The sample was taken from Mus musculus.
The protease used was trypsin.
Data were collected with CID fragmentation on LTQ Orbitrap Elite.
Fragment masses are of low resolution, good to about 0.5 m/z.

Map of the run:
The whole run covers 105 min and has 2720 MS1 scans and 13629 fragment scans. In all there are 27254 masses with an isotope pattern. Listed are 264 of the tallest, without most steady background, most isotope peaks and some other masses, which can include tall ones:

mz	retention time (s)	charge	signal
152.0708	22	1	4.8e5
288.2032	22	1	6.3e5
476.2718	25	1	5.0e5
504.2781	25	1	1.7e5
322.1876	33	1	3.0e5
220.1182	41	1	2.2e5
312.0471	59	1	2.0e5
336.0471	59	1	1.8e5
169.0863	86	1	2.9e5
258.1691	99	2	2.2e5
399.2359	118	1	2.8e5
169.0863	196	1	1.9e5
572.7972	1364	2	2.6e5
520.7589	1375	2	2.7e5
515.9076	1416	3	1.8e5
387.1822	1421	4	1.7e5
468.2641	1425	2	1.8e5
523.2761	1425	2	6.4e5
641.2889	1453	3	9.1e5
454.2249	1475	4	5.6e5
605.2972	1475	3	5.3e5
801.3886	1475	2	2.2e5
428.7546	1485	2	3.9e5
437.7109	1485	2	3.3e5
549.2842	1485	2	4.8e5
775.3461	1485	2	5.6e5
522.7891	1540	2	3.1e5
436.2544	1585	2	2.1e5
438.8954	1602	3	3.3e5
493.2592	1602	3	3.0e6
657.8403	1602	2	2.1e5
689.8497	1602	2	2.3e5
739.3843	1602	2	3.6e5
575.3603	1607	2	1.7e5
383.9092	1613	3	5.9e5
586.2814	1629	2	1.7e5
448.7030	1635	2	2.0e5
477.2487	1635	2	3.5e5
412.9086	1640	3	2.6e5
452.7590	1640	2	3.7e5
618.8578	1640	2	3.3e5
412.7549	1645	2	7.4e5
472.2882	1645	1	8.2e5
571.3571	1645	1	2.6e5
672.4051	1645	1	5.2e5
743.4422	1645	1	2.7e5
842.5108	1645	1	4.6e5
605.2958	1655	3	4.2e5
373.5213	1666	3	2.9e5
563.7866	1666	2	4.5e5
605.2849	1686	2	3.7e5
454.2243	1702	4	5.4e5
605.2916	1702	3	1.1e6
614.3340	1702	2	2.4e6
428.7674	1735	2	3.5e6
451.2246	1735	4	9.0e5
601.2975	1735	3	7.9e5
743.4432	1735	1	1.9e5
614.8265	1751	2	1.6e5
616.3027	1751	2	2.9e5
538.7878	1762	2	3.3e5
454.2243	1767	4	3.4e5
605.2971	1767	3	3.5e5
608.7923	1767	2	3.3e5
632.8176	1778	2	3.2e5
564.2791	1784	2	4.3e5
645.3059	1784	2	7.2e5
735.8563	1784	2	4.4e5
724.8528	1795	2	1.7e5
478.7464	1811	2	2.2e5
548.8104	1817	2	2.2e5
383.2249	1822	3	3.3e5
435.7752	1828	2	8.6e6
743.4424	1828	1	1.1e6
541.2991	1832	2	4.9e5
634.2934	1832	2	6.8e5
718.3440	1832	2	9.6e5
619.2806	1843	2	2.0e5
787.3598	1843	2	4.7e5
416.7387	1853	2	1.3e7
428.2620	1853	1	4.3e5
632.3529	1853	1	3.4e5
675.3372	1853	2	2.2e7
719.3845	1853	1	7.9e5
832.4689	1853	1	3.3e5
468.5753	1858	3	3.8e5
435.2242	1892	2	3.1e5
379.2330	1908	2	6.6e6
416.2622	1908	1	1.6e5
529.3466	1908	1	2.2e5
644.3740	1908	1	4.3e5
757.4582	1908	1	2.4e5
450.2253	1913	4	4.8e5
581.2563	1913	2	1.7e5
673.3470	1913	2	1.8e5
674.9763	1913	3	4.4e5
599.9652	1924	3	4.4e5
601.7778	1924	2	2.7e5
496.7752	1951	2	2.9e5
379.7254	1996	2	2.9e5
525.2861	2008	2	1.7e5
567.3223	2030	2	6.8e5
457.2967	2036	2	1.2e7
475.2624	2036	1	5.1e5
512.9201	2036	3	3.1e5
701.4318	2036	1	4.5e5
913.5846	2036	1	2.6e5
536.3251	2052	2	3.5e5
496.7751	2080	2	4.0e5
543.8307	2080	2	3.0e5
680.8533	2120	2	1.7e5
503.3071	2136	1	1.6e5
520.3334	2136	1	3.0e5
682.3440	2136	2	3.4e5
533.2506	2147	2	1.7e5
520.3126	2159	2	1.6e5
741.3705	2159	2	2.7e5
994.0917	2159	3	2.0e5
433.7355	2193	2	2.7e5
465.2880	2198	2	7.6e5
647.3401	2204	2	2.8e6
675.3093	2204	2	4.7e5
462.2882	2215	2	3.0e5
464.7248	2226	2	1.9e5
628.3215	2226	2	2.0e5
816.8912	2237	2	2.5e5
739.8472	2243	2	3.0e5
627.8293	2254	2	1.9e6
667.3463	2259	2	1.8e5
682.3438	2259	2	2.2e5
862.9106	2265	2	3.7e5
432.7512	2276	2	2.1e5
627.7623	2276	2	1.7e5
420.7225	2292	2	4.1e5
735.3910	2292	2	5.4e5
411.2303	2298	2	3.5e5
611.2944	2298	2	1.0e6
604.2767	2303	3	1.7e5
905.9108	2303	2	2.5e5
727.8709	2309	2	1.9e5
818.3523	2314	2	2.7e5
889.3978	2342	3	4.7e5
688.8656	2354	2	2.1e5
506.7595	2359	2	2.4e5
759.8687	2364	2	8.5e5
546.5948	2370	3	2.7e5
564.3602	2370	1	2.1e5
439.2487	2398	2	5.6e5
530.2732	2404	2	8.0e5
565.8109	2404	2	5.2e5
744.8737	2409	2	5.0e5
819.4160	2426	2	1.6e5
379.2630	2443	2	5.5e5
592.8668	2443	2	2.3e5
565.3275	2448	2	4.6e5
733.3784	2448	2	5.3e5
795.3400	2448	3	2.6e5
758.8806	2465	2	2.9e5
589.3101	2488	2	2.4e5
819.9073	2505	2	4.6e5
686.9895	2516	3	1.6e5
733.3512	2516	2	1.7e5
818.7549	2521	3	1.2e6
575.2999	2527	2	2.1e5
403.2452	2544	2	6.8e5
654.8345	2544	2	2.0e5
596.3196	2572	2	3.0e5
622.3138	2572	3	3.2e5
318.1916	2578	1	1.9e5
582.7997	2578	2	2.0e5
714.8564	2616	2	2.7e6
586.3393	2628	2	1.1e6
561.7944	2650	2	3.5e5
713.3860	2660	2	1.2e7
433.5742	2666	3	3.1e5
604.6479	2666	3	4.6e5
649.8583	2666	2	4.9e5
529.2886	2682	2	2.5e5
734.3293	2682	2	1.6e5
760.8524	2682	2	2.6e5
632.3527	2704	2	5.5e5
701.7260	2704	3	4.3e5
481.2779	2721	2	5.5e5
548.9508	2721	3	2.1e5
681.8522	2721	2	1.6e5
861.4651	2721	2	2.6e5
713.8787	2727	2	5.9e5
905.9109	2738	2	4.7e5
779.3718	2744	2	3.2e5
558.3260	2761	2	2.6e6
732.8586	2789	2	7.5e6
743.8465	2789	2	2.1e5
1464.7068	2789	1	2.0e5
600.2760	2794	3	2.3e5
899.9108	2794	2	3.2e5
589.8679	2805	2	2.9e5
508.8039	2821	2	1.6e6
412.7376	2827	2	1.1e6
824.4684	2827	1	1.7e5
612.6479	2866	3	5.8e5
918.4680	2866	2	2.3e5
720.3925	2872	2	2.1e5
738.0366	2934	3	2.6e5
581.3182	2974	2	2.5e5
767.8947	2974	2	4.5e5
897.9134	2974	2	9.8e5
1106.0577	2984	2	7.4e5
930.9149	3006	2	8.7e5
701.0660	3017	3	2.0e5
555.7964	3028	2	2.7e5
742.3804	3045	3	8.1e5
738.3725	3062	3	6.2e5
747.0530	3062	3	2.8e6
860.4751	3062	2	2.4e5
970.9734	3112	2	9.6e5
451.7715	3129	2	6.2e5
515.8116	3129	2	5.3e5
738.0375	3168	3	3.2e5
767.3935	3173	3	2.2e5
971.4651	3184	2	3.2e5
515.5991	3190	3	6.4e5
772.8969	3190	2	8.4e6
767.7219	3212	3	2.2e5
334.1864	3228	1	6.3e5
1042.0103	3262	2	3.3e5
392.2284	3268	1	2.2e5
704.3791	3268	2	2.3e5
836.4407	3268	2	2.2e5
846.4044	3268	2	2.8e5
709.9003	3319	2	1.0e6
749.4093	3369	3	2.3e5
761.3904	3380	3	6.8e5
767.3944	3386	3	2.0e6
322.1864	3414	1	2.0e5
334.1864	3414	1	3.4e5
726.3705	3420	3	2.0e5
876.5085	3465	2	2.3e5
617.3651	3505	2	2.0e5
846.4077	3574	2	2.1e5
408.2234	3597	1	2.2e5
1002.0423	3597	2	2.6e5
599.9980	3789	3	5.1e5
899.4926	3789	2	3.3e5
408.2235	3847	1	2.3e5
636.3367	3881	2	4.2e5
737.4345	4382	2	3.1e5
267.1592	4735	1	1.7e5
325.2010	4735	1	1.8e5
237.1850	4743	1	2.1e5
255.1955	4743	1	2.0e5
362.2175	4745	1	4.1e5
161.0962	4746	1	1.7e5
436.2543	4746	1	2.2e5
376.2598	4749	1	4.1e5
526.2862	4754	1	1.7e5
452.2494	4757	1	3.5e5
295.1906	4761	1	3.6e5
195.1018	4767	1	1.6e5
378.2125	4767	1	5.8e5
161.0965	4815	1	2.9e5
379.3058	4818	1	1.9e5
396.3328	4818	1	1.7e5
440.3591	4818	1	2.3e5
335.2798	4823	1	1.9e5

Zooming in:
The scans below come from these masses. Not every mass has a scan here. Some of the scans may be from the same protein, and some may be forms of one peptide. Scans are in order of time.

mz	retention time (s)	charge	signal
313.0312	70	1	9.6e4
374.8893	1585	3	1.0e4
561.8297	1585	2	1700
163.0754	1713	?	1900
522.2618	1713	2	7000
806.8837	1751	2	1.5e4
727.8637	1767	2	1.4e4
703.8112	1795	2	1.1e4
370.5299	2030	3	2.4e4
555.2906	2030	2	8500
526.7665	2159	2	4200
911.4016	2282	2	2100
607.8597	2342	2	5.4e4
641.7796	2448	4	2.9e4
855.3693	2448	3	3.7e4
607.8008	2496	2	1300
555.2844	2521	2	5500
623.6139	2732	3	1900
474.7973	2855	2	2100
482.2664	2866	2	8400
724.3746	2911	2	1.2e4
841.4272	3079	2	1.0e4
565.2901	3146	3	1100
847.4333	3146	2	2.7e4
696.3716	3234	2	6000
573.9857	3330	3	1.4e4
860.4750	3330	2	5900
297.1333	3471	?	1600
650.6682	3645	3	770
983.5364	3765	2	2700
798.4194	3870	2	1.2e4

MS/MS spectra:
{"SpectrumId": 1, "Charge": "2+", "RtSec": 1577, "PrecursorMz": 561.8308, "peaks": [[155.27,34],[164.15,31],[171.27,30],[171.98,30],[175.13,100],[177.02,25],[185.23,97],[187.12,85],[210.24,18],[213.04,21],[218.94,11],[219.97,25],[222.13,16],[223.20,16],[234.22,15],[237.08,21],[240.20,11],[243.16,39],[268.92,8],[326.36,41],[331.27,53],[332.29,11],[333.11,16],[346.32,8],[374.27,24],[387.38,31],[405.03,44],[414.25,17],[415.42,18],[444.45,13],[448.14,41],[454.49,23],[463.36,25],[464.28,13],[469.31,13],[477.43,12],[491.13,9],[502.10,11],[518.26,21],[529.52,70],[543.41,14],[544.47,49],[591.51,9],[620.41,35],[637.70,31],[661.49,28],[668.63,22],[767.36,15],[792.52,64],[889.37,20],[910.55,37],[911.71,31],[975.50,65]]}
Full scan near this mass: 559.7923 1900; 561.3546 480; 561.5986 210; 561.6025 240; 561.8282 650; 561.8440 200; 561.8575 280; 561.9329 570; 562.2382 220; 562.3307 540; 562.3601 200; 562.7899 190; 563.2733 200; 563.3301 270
Fragment matches:
| m/z | ion |
|---|---|
| 185.23 | a2 |
| 213.04 | b2 |
| 234.22 | y2 |
| 326.36 | b3 |
| 331.27 | y3 |
| 668.63 | y6 |
| 792.52 | b7 |
| 889.37 | b8 |
| 910.55 | y8 |
Candidates, best first:
1) VLLETVHPSK 0.90
Protein: Speriolin (Spatc1, Q148B6)

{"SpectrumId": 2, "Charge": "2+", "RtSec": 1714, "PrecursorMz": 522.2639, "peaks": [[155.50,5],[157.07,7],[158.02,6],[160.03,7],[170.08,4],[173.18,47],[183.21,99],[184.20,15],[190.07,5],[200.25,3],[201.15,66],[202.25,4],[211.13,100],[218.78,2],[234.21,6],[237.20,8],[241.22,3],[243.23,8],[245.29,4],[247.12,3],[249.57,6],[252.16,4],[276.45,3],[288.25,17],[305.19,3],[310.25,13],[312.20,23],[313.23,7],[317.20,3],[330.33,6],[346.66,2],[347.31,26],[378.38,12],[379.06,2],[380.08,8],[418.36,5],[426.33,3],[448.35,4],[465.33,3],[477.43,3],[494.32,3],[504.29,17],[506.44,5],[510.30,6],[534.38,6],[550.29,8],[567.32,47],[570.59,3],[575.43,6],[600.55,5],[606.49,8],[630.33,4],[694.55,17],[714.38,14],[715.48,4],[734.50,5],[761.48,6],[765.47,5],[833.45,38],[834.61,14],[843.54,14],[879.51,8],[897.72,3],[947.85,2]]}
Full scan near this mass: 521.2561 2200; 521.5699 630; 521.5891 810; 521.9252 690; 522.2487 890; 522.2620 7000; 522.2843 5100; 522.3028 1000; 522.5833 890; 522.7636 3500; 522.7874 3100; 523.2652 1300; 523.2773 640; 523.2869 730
Fragment matches:
| m/z | ion |
|---|---|
| 173.18 | a2 |
| 183.21 | b2-18 |
| 201.15 | b2 |
| 312.20 | b3-18 |
| 347.31 | y3 |
| 510.30 | y4 |
| 534.38 | b5 |
| 550.29 | y5-17 |
| 567.32 | y5 |
| 714.38 | y6 |
| 715.48 | y6 isotope |
| 843.54 | y7 |
Candidates, best first:
1) VTEFGYATR 0.99
Protein: Sperm-associated microtubule inner protein 5 (Spmip5, Q9CQT6)

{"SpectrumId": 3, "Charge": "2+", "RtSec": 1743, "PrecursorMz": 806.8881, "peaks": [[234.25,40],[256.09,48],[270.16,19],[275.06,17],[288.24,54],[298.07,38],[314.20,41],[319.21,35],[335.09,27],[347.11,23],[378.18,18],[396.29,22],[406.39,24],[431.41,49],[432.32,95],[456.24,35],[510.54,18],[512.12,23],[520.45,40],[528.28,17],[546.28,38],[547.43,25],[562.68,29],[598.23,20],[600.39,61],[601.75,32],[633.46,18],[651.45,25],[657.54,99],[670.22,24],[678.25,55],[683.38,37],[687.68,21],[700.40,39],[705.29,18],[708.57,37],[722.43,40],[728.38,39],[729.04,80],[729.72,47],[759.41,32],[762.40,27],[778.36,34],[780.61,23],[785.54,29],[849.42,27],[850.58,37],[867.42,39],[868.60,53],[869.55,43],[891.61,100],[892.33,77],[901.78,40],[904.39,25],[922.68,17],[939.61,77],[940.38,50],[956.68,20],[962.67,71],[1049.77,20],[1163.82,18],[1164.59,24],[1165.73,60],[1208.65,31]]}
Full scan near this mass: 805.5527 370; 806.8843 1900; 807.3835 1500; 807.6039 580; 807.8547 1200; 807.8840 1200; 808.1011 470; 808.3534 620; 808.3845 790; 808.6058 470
Fragment matches:
| m/z | ion |
|---|---|
| 234.25 | y2 |
| 319.21 | b3 |
| 335.09 | y3 |
| 378.18 | a4 |
| 406.39 | b4 |
| 432.32 | y4 |
| 546.28 | b6-18 |
| 600.39 | y6 |
| 633.46 | b7-18 |
| 651.45 | b7 |
| 657.54 | y7 |
| 705.29 | b8-17 |
| 722.43 | b8 |
| 728.38 | y8 |
| 891.61 | y9 |
| 956.68 | b10 |
| 962.67 | y10 |
| 1049.77 | y11 |
| 1164.59 | b13-17 |
Candidates, best first:
1) GNFSGTSAYAGPAPTSK 0.99
Protein: Speriolin (Spatc1, Q148B6)

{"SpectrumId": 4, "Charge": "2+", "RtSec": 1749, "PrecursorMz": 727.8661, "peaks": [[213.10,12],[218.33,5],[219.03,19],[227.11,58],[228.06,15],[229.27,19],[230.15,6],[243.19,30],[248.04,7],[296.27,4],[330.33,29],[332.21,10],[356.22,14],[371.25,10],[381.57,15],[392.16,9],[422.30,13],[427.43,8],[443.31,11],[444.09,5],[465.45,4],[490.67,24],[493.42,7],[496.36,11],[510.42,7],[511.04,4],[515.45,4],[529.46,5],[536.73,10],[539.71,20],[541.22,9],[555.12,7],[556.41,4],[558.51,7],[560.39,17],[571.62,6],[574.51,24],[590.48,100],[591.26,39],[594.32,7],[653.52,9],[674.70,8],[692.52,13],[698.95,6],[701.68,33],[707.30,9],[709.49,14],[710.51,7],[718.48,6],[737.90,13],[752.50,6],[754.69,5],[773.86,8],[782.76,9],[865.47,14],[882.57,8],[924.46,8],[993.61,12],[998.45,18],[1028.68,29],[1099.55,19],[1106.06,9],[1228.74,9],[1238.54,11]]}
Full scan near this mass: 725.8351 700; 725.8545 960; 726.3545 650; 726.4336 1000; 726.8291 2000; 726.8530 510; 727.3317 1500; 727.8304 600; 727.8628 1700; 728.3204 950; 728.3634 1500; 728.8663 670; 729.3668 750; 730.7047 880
Fragment matches:
| m/z | ion |
|---|---|
| 218.33 | y2 |
| 227.11 | b2 |
| 356.22 | b3 |
| 392.16 | y4 |
| 427.43 | b4 |
| 493.42 | y5 |
| 556.41 | b5-18 |
| 574.51 | b5 |
| 590.48 | y6 |
| 718.48 | y7 |
| 865.47 | b7 |
| 1028.68 | y9 |
| 1099.55 | y10 |
| 1228.74 | y11 |
Candidates, best first:
1) LLEAM[Oxidation]YQPTSSAK 0.99
Protein: Testis-specific serine/threonine-protein kinase 4 (Tssk4, Q9D411)

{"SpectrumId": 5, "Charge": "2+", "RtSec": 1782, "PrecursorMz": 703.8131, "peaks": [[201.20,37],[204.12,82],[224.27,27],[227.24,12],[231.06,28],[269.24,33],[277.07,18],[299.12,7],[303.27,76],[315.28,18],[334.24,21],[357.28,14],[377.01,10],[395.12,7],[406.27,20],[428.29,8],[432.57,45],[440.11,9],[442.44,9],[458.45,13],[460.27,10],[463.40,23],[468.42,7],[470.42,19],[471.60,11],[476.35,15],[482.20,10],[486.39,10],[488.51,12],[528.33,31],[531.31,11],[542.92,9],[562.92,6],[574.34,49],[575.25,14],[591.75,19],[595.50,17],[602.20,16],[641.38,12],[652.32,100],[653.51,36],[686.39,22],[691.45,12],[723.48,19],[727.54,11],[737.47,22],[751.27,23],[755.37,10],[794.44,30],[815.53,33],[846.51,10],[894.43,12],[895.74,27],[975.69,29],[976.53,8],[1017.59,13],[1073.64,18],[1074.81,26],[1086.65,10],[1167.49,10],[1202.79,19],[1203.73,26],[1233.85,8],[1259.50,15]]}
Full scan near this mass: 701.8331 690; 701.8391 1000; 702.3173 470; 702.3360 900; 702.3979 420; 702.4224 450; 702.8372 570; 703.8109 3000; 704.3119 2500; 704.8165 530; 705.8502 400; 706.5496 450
Fragment matches:
| m/z | ion |
|---|---|
| 204.12 | y2 |
| 303.27 | y3 |
| 334.24 | b3 |
| 432.57 | y4 |
| 463.40 | b4 |
| 574.34 | b5-18 |
| 575.25 | b5-18 isotope |
| 595.50 | y5 |
| 652.32 | y6 |
| 653.51 | y6 isotope |
| 737.47 | b6-18 |
| 755.37 | b6 |
| 794.44 | b7-18 |
| 815.53 | y7 |
| 1073.64 | y9 |
| 1086.65 | b9-18 |
| 1203.73 | b10 |
Candidates, best first:
1) SVM[Oxidation]EEYGYEVGK 0.99
Protein: Testis-specific serine/threonine-protein kinase 4 (Tssk4, Q9D411)

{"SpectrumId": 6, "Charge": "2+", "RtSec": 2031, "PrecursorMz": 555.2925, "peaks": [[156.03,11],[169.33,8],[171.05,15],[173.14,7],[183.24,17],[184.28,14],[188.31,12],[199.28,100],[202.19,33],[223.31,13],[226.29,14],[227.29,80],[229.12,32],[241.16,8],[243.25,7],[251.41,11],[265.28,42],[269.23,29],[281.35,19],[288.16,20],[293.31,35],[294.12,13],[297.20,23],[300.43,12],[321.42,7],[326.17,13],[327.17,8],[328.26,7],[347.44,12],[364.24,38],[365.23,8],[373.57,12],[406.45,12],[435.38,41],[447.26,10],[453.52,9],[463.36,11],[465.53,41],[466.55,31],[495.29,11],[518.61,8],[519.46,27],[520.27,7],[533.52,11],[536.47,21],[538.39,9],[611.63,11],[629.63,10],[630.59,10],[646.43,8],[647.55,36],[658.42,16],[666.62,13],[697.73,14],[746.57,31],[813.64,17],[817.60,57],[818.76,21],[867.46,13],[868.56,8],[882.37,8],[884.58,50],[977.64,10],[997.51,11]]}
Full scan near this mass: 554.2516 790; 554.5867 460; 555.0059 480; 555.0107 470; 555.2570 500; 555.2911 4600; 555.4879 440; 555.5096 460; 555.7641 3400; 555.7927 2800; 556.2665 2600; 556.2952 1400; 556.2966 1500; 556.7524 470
Fragment matches:
| m/z | ion |
|---|---|
| 265.28 | a2 |
| 269.23 | y2 |
| 293.31 | b2 |
| 364.24 | b3 |
| 365.23 | b3 isotope |
| 406.45 | y3 |
| 463.36 | b4 |
| 519.46 | y4 |
| 520.27 | y4 isotope |
| 647.55 | y5 |
| 746.57 | y6 |
| 817.60 | y7 |
| 818.76 | y7 isotope |
Candidates, best first:
1) YEAVQLHLH 0.99
Protein: Carbonic anhydrase 4 (Ca4, Q64444)

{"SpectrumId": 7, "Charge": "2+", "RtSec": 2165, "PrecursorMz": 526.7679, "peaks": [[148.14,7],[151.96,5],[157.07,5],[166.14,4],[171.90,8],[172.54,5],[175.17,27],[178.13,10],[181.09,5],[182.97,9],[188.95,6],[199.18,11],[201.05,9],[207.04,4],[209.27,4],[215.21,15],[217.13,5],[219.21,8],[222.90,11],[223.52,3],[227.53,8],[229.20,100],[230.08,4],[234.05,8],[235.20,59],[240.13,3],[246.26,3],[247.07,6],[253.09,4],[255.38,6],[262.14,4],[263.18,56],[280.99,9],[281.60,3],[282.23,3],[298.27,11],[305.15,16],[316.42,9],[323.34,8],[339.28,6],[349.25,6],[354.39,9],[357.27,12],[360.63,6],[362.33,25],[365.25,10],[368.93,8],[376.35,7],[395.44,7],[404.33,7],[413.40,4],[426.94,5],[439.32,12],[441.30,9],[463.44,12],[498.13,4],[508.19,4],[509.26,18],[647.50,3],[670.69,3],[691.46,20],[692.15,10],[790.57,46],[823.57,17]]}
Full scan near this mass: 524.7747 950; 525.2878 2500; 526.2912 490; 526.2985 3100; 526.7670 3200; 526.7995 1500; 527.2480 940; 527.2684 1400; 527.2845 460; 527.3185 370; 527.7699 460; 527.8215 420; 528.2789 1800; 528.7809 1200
Fragment matches:
| m/z | ion |
|---|---|
| 235.20 | a2 |
| 263.18 | b2 |
| 362.33 | y3 or b3 |
| 463.44 | y4 |
| 691.46 | y6 or b6 |
| 790.57 | y7 |
Candidates, best first:
1) DFVDLTQSK 0.85
Protein: Testis-expressed protein 26 (Tex26, Q0VB26)

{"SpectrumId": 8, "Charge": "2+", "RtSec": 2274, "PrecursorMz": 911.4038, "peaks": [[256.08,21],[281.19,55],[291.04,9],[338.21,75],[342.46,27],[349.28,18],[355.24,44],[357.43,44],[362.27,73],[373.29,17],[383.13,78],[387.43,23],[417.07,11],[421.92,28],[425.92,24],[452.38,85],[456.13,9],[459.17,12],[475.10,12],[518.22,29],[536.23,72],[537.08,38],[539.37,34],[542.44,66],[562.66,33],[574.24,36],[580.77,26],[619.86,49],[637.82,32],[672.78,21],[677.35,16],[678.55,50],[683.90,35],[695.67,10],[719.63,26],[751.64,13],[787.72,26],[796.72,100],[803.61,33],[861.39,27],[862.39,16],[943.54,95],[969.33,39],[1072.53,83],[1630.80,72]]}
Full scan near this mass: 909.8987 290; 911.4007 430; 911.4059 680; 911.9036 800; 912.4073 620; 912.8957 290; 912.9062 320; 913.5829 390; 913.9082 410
Fragment matches:
| m/z | ion |
|---|---|
| 256.08 | b3-18 |
| 338.21 | y2 |
| 355.24 | b4-18 |
| 373.29 | b4 |
| 452.38 | y3 |
| 518.22 | b5-18 |
| 536.23 | b5 |
| 677.35 | y5-18 |
| 695.67 | y5 |
| 796.72 | y6 |
| 803.61 | y13^2+ |
| 861.39 | b8-18 |
| 862.39 | b8-18 isotope |
| 943.54 | y7 |
| 1072.53 | y8 |
| 1630.80 | b14-17 |
Candidates, best first:
1) DTGVYTIEM[Oxidation]TDQNYR 0.99
Protein: Cell adhesion molecule CEACAM2 (Ceacam2, Q925P2)

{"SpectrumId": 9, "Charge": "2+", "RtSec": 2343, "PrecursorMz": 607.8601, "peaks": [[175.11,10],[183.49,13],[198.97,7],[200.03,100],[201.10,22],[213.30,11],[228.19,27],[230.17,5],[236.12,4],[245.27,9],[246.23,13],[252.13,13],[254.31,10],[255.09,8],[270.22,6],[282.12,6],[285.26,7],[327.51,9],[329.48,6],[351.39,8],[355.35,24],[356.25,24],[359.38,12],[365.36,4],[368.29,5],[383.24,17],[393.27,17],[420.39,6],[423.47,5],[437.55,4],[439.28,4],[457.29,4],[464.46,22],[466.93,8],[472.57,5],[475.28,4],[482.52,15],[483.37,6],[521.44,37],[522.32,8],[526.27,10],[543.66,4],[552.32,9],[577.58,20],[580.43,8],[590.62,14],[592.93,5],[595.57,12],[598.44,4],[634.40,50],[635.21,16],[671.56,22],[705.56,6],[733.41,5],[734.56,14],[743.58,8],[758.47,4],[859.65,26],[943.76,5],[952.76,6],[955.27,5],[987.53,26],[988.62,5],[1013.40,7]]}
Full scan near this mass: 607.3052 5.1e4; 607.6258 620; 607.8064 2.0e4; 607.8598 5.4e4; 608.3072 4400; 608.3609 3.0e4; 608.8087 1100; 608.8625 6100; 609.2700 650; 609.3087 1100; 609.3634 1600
Fragment matches:
| m/z | ion |
|---|---|
| 200.03 | a2 |
| 228.19 | b2 |
| 356.25 | b3 |
| 359.38 | y3 |
| 439.28 | b4-18 |
| 457.29 | b4 |
| 472.57 | y4 |
| 526.27 | b5-18 |
| 671.56 | y7 |
| 743.58 | b8 |
| 758.47 | y8 |
| 859.65 | y9 |
| 987.53 | y10 |
| 988.62 | y10 isotope |
Candidates, best first:
1) NIQTSGAALVLK 0.90
Protein: Uncharacterized protein C12orf60 homolog (Q810N5)

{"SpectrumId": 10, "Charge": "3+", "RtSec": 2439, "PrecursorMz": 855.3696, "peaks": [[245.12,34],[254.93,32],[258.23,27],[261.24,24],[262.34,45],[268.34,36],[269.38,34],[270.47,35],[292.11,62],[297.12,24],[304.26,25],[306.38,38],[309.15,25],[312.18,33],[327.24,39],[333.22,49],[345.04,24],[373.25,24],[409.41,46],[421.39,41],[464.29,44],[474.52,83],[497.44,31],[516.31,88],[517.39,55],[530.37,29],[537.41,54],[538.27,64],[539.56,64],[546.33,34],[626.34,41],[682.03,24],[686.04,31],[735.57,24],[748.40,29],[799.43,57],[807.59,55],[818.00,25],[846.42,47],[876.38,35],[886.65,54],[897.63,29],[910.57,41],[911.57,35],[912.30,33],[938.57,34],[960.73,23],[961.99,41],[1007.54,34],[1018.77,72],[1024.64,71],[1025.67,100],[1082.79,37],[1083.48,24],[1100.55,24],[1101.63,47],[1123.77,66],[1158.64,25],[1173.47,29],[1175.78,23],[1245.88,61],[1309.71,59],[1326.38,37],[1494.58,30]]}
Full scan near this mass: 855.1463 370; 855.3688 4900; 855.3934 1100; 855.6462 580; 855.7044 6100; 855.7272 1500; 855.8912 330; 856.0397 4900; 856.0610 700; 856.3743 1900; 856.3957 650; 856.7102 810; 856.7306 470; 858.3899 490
Fragment matches:
| m/z | ion |
|---|---|
| 258.23 | a2 |
| 373.25 | a3 |
| 409.41 | b7^2+ |
| 516.31 | b4 |
| 538.27 | y4 |
| 876.38 | b16^2+ |
| 910.57 | y7 |
| 1024.64 | y8 |
| 1082.79 | y19^2+ |
| 1100.55 | b10-18 |
| 1123.77 | y9 |
| 1309.71 | y11 |
Candidates, best first:
1) ERDDGEDSLTHADVNPFQTM[Oxidation]DR 0.90
Protein: Myeloid leukemia factor 1 (Mlf1, Q9QWV4)

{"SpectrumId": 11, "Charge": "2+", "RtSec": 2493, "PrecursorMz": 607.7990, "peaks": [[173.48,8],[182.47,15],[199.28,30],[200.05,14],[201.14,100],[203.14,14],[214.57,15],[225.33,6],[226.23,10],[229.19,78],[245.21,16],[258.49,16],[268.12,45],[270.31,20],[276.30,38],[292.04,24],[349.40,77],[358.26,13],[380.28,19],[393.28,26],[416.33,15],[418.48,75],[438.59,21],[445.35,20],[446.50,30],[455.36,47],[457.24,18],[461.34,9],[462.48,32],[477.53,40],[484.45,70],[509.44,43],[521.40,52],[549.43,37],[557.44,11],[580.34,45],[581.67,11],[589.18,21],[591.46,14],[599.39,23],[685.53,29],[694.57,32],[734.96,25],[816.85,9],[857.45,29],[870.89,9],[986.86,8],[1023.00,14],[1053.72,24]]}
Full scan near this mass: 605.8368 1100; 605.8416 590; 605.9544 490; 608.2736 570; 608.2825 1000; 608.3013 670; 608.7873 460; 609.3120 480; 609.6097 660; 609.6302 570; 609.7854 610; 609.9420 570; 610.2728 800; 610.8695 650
Fragment matches: nothing assigned
Candidates, best first: no peptide assigned

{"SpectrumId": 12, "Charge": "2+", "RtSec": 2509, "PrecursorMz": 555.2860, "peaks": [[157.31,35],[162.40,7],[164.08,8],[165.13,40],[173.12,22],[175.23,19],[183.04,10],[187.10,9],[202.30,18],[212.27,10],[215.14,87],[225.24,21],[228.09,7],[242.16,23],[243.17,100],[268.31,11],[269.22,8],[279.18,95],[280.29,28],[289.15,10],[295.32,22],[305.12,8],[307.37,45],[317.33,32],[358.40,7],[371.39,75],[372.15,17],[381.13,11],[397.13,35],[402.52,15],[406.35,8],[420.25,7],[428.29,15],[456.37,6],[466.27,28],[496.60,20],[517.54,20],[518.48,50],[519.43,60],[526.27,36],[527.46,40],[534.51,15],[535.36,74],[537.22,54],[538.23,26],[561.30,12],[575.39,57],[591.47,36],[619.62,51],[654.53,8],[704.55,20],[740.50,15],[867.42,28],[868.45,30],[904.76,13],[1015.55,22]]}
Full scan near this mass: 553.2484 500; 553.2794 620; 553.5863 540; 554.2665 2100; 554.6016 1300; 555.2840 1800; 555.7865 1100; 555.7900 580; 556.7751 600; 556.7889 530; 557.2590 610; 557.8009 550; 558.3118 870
Fragment matches:
| m/z | ion |
|---|---|
| 157.31 | y1-18 |
| 175.23 | y1 |
| 215.14 | a2 |
| 225.24 | b2-18 |
| 243.17 | b2 |
| 371.39 | y3 |
| 406.35 | b3 |
| 518.48 | y4 |
| 535.36 | b4 |
| 575.39 | y5 |
| 704.55 | y6 |
| 867.42 | y7 |
Candidates, best first:
1) LEYEGFPVR 0.98
Protein: Cilia- and flagella-associated protein 161 (Cfap161, Q6P8Y0)

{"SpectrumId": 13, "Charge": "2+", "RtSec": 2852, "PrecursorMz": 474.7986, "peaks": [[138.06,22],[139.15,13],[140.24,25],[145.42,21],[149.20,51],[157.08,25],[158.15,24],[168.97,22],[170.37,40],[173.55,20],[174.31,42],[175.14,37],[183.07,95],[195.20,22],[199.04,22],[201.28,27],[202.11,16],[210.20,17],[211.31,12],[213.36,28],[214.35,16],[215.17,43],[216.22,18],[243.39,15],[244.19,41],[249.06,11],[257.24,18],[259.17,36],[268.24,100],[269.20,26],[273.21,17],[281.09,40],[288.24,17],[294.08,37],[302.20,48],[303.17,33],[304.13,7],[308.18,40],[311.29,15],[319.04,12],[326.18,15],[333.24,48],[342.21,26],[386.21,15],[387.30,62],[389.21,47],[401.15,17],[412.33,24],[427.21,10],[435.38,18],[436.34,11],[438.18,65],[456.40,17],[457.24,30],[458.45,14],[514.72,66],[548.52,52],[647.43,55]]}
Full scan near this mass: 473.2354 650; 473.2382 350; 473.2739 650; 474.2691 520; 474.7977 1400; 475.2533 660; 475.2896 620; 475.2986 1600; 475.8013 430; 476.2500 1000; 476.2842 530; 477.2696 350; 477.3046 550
Fragment matches:
| m/z | ion |
|---|---|
| 201.28 | b2 |
| 288.24 | y2 |
| 302.20 | b3 |
| 401.15 | b4 |
| 435.38 | y3 |
| 548.52 | y4 |
| 647.43 | y5 |
Candidates, best first:
1) LSTVIFIR 0.98
Protein: Cilia- and flagella-associated protein 299 (Cfap299, Q810M1)

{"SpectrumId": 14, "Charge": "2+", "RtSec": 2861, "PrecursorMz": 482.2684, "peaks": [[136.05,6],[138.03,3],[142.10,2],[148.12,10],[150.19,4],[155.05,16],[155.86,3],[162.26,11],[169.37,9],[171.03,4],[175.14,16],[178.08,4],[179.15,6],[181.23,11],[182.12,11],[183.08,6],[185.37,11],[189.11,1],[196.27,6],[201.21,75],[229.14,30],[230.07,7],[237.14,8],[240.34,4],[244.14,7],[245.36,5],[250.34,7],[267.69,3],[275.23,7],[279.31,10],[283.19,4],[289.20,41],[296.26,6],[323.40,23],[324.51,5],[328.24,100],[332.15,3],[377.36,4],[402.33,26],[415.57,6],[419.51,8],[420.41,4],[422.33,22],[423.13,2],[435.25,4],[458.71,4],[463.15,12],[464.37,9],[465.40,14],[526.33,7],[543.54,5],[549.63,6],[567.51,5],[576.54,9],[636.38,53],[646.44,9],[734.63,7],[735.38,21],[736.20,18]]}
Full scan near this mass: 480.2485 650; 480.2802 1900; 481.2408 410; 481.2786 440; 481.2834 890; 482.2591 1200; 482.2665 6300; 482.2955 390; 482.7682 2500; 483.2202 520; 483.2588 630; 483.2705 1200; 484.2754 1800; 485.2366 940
Fragment matches:
| m/z | ion |
|---|---|
| 175.14 | y1 |
| 201.21 | a2 |
| 229.14 | b2 |
| 275.23 | y4^2+ |
| 289.20 | y2 |
| 328.24 | b3 |
| 402.33 | y3 |
| 636.38 | y5 |
| 735.38 | y6 |
Candidates, best first:
1) DLVSFINR 0.85
Protein: Uncharacterized protein C12orf60 homolog (Q810N5)

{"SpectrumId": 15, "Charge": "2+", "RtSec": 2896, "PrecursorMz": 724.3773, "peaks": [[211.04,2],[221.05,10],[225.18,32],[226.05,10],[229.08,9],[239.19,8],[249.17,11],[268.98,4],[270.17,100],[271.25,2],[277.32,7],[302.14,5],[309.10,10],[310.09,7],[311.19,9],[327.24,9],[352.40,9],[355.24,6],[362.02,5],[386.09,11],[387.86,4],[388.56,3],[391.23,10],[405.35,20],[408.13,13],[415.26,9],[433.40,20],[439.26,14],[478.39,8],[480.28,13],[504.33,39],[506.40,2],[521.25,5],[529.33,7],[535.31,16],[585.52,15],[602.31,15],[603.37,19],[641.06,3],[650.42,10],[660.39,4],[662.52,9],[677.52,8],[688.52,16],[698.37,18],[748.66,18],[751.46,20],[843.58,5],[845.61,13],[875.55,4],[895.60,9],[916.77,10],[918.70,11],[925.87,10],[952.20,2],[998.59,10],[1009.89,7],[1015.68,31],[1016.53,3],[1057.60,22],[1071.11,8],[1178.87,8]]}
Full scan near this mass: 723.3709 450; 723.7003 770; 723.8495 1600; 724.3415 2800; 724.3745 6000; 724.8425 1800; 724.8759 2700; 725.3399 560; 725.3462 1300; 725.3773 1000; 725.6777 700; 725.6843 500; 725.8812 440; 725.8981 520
Fragment matches:
| m/z | ion |
|---|---|
| 270.17 | b3 |
| 391.23 | y3 |
| 405.35 | a4 |
| 415.26 | b4-18 |
| 433.40 | b4 |
| 504.33 | y4 |
| 918.70 | y8 |
| 998.59 | y9-17 |
| 1015.68 | y9 |
| 1016.53 | y9 isotope |
| 1057.60 | b10 |
Candidates, best first:
1) GVLYPDGLELSER 0.90
Protein: Testis-specific serine/threonine-protein kinase 6 (Tssk6, Q925K9)

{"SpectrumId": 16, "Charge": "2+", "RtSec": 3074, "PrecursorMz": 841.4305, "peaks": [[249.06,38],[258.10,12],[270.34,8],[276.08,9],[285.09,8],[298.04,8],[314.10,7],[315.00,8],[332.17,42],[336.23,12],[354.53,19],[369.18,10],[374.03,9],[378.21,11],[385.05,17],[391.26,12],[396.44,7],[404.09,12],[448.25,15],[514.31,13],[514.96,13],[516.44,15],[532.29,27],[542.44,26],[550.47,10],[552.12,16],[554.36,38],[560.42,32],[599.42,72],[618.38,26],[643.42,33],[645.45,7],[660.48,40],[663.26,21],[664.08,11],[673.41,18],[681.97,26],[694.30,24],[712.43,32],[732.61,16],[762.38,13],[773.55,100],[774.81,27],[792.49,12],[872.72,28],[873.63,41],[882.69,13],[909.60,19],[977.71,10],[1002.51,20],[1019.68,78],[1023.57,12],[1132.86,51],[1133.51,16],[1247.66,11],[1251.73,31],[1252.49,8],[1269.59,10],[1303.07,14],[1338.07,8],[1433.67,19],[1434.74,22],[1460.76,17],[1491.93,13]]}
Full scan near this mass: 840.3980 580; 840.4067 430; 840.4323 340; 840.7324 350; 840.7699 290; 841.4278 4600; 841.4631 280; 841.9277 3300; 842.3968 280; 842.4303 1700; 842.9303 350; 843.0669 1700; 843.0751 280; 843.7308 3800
Fragment matches:
| m/z | ion |
|---|---|
| 249.06 | b2 |
| 314.10 | y3-18 |
| 332.17 | y3 |
| 378.21 | b3 |
| 532.29 | b5-18 |
| 542.44 | y5-17 |
| 550.47 | b5 |
| 643.42 | y6-17 |
| 645.45 | b6-18 |
| 660.48 | y6 |
| 663.26 | b6 |
| 664.08 | b6 isotope |
| 773.55 | y7 |
| 792.49 | b7-18 |
| 872.72 | y8 |
| 909.60 | b8 |
| 1019.68 | y9 |
| 1132.86 | y10 |
| 1247.66 | y11 |
| 1251.73 | b11 |
| 1433.67 | y13 |
| 1460.76 | b13-18 |
Candidates, best first:
1) TM[Oxidation]EGDIFVLTQVQGK 0.99
Protein: Uncharacterized protein C12orf60 homolog (Q810N5)

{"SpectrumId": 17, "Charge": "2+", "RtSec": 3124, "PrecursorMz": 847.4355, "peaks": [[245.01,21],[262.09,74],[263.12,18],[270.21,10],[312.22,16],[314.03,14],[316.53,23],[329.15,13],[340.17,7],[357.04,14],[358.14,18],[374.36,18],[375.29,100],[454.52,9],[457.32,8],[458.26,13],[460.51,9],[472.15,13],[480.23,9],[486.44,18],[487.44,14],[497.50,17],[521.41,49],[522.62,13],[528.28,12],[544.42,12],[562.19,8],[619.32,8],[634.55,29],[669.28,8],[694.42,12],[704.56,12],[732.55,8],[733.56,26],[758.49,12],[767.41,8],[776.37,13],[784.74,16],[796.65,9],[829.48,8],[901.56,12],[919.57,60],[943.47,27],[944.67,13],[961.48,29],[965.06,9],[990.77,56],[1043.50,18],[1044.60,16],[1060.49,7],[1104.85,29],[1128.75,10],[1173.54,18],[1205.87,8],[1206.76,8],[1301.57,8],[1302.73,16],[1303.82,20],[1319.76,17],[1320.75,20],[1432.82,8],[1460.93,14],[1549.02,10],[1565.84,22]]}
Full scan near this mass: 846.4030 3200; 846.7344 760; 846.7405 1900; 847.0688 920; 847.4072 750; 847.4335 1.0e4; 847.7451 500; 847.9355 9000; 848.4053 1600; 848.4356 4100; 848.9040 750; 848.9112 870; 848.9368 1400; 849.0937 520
Fragment matches:
| m/z | ion |
|---|---|
| 262.09 | b2 |
| 374.36 | y4 |
| 375.29 | b3 |
| 460.51 | y9^2+ |
| 521.41 | y5 |
| 634.55 | y6 |
| 704.56 | b6 |
| 733.56 | y7 |
| 758.49 | b7-17 |
| 829.48 | b8-17 |
| 901.56 | y9-18 |
| 919.57 | y9 |
| 943.47 | b9-18 |
| 961.48 | b9 |
| 990.77 | y10 |
| 1043.50 | b10-17 |
| 1060.49 | b10 |
| 1205.87 | y12 |
| 1206.76 | y12 isotope |
| 1302.73 | b12-18 or y13-17 |
| 1319.76 | y13 |
| 1320.75 | b12 |
| 1432.82 | y14 |
Candidates, best first:
1) NFINTNAADVIM[Oxidation]GVAK 0.99
Protein: Enkurin (Enkur, Q6SP97)

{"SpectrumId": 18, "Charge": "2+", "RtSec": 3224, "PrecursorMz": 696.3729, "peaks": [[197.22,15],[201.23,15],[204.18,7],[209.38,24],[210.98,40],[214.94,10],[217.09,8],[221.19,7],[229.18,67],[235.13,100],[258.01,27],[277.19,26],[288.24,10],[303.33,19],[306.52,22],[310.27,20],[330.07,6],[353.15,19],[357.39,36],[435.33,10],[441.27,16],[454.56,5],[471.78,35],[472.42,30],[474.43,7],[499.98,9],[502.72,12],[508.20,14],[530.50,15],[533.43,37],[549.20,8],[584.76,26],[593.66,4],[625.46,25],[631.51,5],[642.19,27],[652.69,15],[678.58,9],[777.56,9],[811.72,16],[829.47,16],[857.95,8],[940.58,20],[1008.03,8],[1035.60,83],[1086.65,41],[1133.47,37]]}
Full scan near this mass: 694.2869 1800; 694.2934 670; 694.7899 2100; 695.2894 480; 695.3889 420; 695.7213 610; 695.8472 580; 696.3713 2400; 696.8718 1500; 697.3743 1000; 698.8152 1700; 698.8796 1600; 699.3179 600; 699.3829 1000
Fragment matches:
| m/z | ion |
|---|---|
| 217.09 | b2-18 |
| 235.13 | b2 |
| 288.24 | b3-18 |
| 306.52 | b3 |
| 357.39 | y3 |
| 435.33 | b4-18 |
| 454.56 | y4-17 |
| 471.78 | y4 |
| 584.76 | y5 |
| 811.72 | y7 |
| 1035.60 | b9 |
| 1086.65 | y9 |
Candidates, best first:
1) M[Oxidation]SAFQINLNPLK 0.98
Protein: Synaptophysin-like protein 1 (Sypl1, O09117)

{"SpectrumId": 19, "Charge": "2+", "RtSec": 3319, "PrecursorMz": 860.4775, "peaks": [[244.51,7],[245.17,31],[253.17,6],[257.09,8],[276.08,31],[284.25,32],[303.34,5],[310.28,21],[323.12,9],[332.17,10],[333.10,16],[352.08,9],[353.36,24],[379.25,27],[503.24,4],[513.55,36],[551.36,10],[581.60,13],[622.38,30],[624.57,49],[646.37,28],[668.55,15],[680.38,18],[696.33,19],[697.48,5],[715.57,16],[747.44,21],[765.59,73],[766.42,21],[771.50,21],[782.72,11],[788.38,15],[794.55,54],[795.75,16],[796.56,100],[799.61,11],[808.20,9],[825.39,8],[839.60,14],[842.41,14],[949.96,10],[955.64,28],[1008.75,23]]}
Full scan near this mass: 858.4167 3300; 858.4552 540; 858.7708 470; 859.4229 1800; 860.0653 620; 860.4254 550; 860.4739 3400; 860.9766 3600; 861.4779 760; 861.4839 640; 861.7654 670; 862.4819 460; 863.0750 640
Fragment matches:
| m/z | ion |
|---|---|
| 253.17 | y2 |
| 333.10 | b3 |
| 581.60 | y5 |
| 624.57 | b6-18 |
| 668.55 | y6 |
| 747.44 | y7-18 |
| 765.59 | y7 |
| 766.42 | y7 isotope |
| 771.50 | b7 |
| 825.39 | b8-17 |
| 842.41 | b8 |
| 955.64 | b9 |
Candidates, best first:
1) GFQPLVEALPSISKPH 0.99
Protein: Carbonic anhydrase 4 (Ca4, Q64444)

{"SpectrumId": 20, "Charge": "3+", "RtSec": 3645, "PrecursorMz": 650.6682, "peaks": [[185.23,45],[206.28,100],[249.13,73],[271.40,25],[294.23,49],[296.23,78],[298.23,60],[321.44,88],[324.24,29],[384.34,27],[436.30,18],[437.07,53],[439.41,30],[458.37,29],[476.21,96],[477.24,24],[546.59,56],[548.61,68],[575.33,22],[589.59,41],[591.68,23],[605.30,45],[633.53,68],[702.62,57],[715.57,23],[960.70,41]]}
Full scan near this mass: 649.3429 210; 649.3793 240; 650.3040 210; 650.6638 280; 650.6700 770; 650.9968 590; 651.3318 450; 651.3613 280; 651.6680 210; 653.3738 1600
Fragment matches: nothing assigned
Candidates, best first: unassigned

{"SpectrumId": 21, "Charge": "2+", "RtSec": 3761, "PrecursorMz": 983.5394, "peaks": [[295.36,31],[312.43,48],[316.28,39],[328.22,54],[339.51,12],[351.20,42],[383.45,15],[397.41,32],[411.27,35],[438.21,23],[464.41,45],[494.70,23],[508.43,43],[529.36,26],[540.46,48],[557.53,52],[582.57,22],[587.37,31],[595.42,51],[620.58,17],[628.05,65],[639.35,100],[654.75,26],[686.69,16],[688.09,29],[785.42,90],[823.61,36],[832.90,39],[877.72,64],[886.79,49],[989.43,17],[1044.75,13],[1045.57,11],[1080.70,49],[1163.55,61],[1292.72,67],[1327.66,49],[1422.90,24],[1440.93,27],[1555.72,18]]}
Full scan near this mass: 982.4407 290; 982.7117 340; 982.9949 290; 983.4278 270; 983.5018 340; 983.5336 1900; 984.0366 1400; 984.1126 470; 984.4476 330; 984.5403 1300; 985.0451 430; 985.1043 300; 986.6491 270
Fragment matches:
| m/z | ion |
|---|---|
| 312.43 | b3 |
| 383.45 | a4 |
| 411.27 | b4 |
| 494.70 | y10^2+ |
| 508.43 | b5-18 |
| 639.35 | b6 |
| 688.09 | y7 |
| 785.42 | y8 |
| 823.61 | b8 |
| 877.72 | y18^2+ |
| 1044.75 | y11 |
| 1045.57 | y11 isotope |
| 1080.70 | b11 |
| 1327.66 | y14 |
| 1422.90 | b15 |
| 1440.93 | y15 |
| 1555.72 | y16 |
Candidates, best first:
1) LVVVDISPVGTTPGSHIGAF 0.99
Protein: sn-1-specific diacylglycerol lipase ABHD11 (Abhd11, Q8K4F5)

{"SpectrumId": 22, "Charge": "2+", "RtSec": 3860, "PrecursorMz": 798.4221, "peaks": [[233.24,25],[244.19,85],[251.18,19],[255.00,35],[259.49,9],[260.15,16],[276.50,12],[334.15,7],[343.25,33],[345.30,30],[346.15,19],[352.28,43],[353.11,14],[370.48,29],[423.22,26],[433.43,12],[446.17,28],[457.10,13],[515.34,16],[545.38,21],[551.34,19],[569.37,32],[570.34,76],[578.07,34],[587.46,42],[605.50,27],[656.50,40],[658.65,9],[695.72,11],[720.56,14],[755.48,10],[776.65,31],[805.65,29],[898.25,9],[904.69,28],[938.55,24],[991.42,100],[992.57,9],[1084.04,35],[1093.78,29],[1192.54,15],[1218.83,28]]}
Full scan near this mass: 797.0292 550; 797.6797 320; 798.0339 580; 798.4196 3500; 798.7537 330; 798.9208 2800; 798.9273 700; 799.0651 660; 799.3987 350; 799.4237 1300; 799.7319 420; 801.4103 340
Fragment matches:
| m/z | ion |
|---|---|
| 244.19 | y2 |
| 343.25 | y3 |
| 545.38 | y5 |
| 587.46 | b5-18 |
| 605.50 | b5 |
| 658.65 | y6 |
| 805.65 | y7 |
| 904.69 | y8 |
| 938.55 | b8 |
| 991.42 | y9 |
| 992.57 | y9 isotope |
Candidates, best first:
1) EFQSLSVFIDSVPK 0.99
Protein: Enkurin (Enkur, Q6SP97)

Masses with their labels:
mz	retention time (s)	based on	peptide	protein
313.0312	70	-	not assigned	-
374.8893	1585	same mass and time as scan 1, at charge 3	VLLETVHPSK	Spatc1
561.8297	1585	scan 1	VLLETVHPSK	Spatc1
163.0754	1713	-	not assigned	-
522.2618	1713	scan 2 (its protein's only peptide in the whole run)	VTEFGYATR	Spmip5 (rests on one peptide)
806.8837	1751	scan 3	GNFSGTSAYAGPAPTSK	Spatc1
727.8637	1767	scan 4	LLEAM[Oxidation]YQPTSSAK	Tssk4
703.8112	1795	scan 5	SVM[Oxidation]EEYGYEVGK	Tssk4
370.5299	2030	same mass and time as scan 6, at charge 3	YEAVQLHLH	Ca4
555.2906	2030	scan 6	YEAVQLHLH	Ca4
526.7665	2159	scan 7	DFVDLTQSK	Tex26
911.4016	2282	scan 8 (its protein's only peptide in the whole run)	DTGVYTIEM[Oxidation]TDQNYR	Ceacam2 (rests on one peptide)
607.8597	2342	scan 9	NIQTSGAALVLK	Uncharacterized protein C12orf60 homolog (Q810N5)
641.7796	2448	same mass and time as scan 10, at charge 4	ERDDGEDSLTHADVNPFQTM[Oxidation]DR	Mlf1
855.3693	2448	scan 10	ERDDGEDSLTHADVNPFQTM[Oxidation]DR	Mlf1
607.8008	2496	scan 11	not assigned	-
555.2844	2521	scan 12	LEYEGFPVR	Cfap161
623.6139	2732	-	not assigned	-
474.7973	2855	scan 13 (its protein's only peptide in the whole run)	LSTVIFIR	Cfap299 (rests on one peptide)
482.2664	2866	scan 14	DLVSFINR	Uncharacterized protein C12orf60 homolog (Q810N5)
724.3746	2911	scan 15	GVLYPDGLELSER	Tssk6
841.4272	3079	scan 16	TM[Oxidation]EGDIFVLTQVQGK	Uncharacterized protein C12orf60 homolog (Q810N5)
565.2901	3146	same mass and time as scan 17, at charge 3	NFINTNAADVIM[Oxidation]GVAK	Enkur
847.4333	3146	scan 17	NFINTNAADVIM[Oxidation]GVAK	Enkur
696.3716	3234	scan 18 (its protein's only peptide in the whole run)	M[Oxidation]SAFQINLNPLK	Sypl1 (rests on one peptide)
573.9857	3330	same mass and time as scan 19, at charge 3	GFQPLVEALPSISKPH	Ca4
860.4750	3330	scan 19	GFQPLVEALPSISKPH	Ca4
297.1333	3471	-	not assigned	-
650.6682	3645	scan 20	not assigned	-
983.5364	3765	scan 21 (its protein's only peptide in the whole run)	LVVVDISPVGTTPGSHIGAF	Abhd11 (rests on one peptide)
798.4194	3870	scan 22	EFQSLSVFIDSVPK	Enkur

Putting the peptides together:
- Scans 1 and 3: 2 peptides of Speriolin (Spatc1, Q148B6). These scans cover residues 271-287 and 446-455 of its 480 residues.
- Scans 4 and 5: 2 peptides of Testis-specific serine/threonine-protein kinase 4 (Tssk4, Q9D411). These scans cover residues 18-29 and 307-319 of its 328 residues.
- Scans 6 and 19: 2 peptides of Carbonic anhydrase 4 (Ca4, Q64444). These scans cover residues 108-116 and 172-187 of its 305 residues.
- Scans 9, 14 and 16: 3 peptides of Uncharacterized protein C12orf60 homolog (Q810N5). These scans cover residues 25-32, 116-127 and 233-247 of its 247 residues.
- Scans 17 and 22: 2 peptides of Enkurin (Enkur, Q6SP97). These scans cover residues 104-119 and 210-223 of its 255 residues.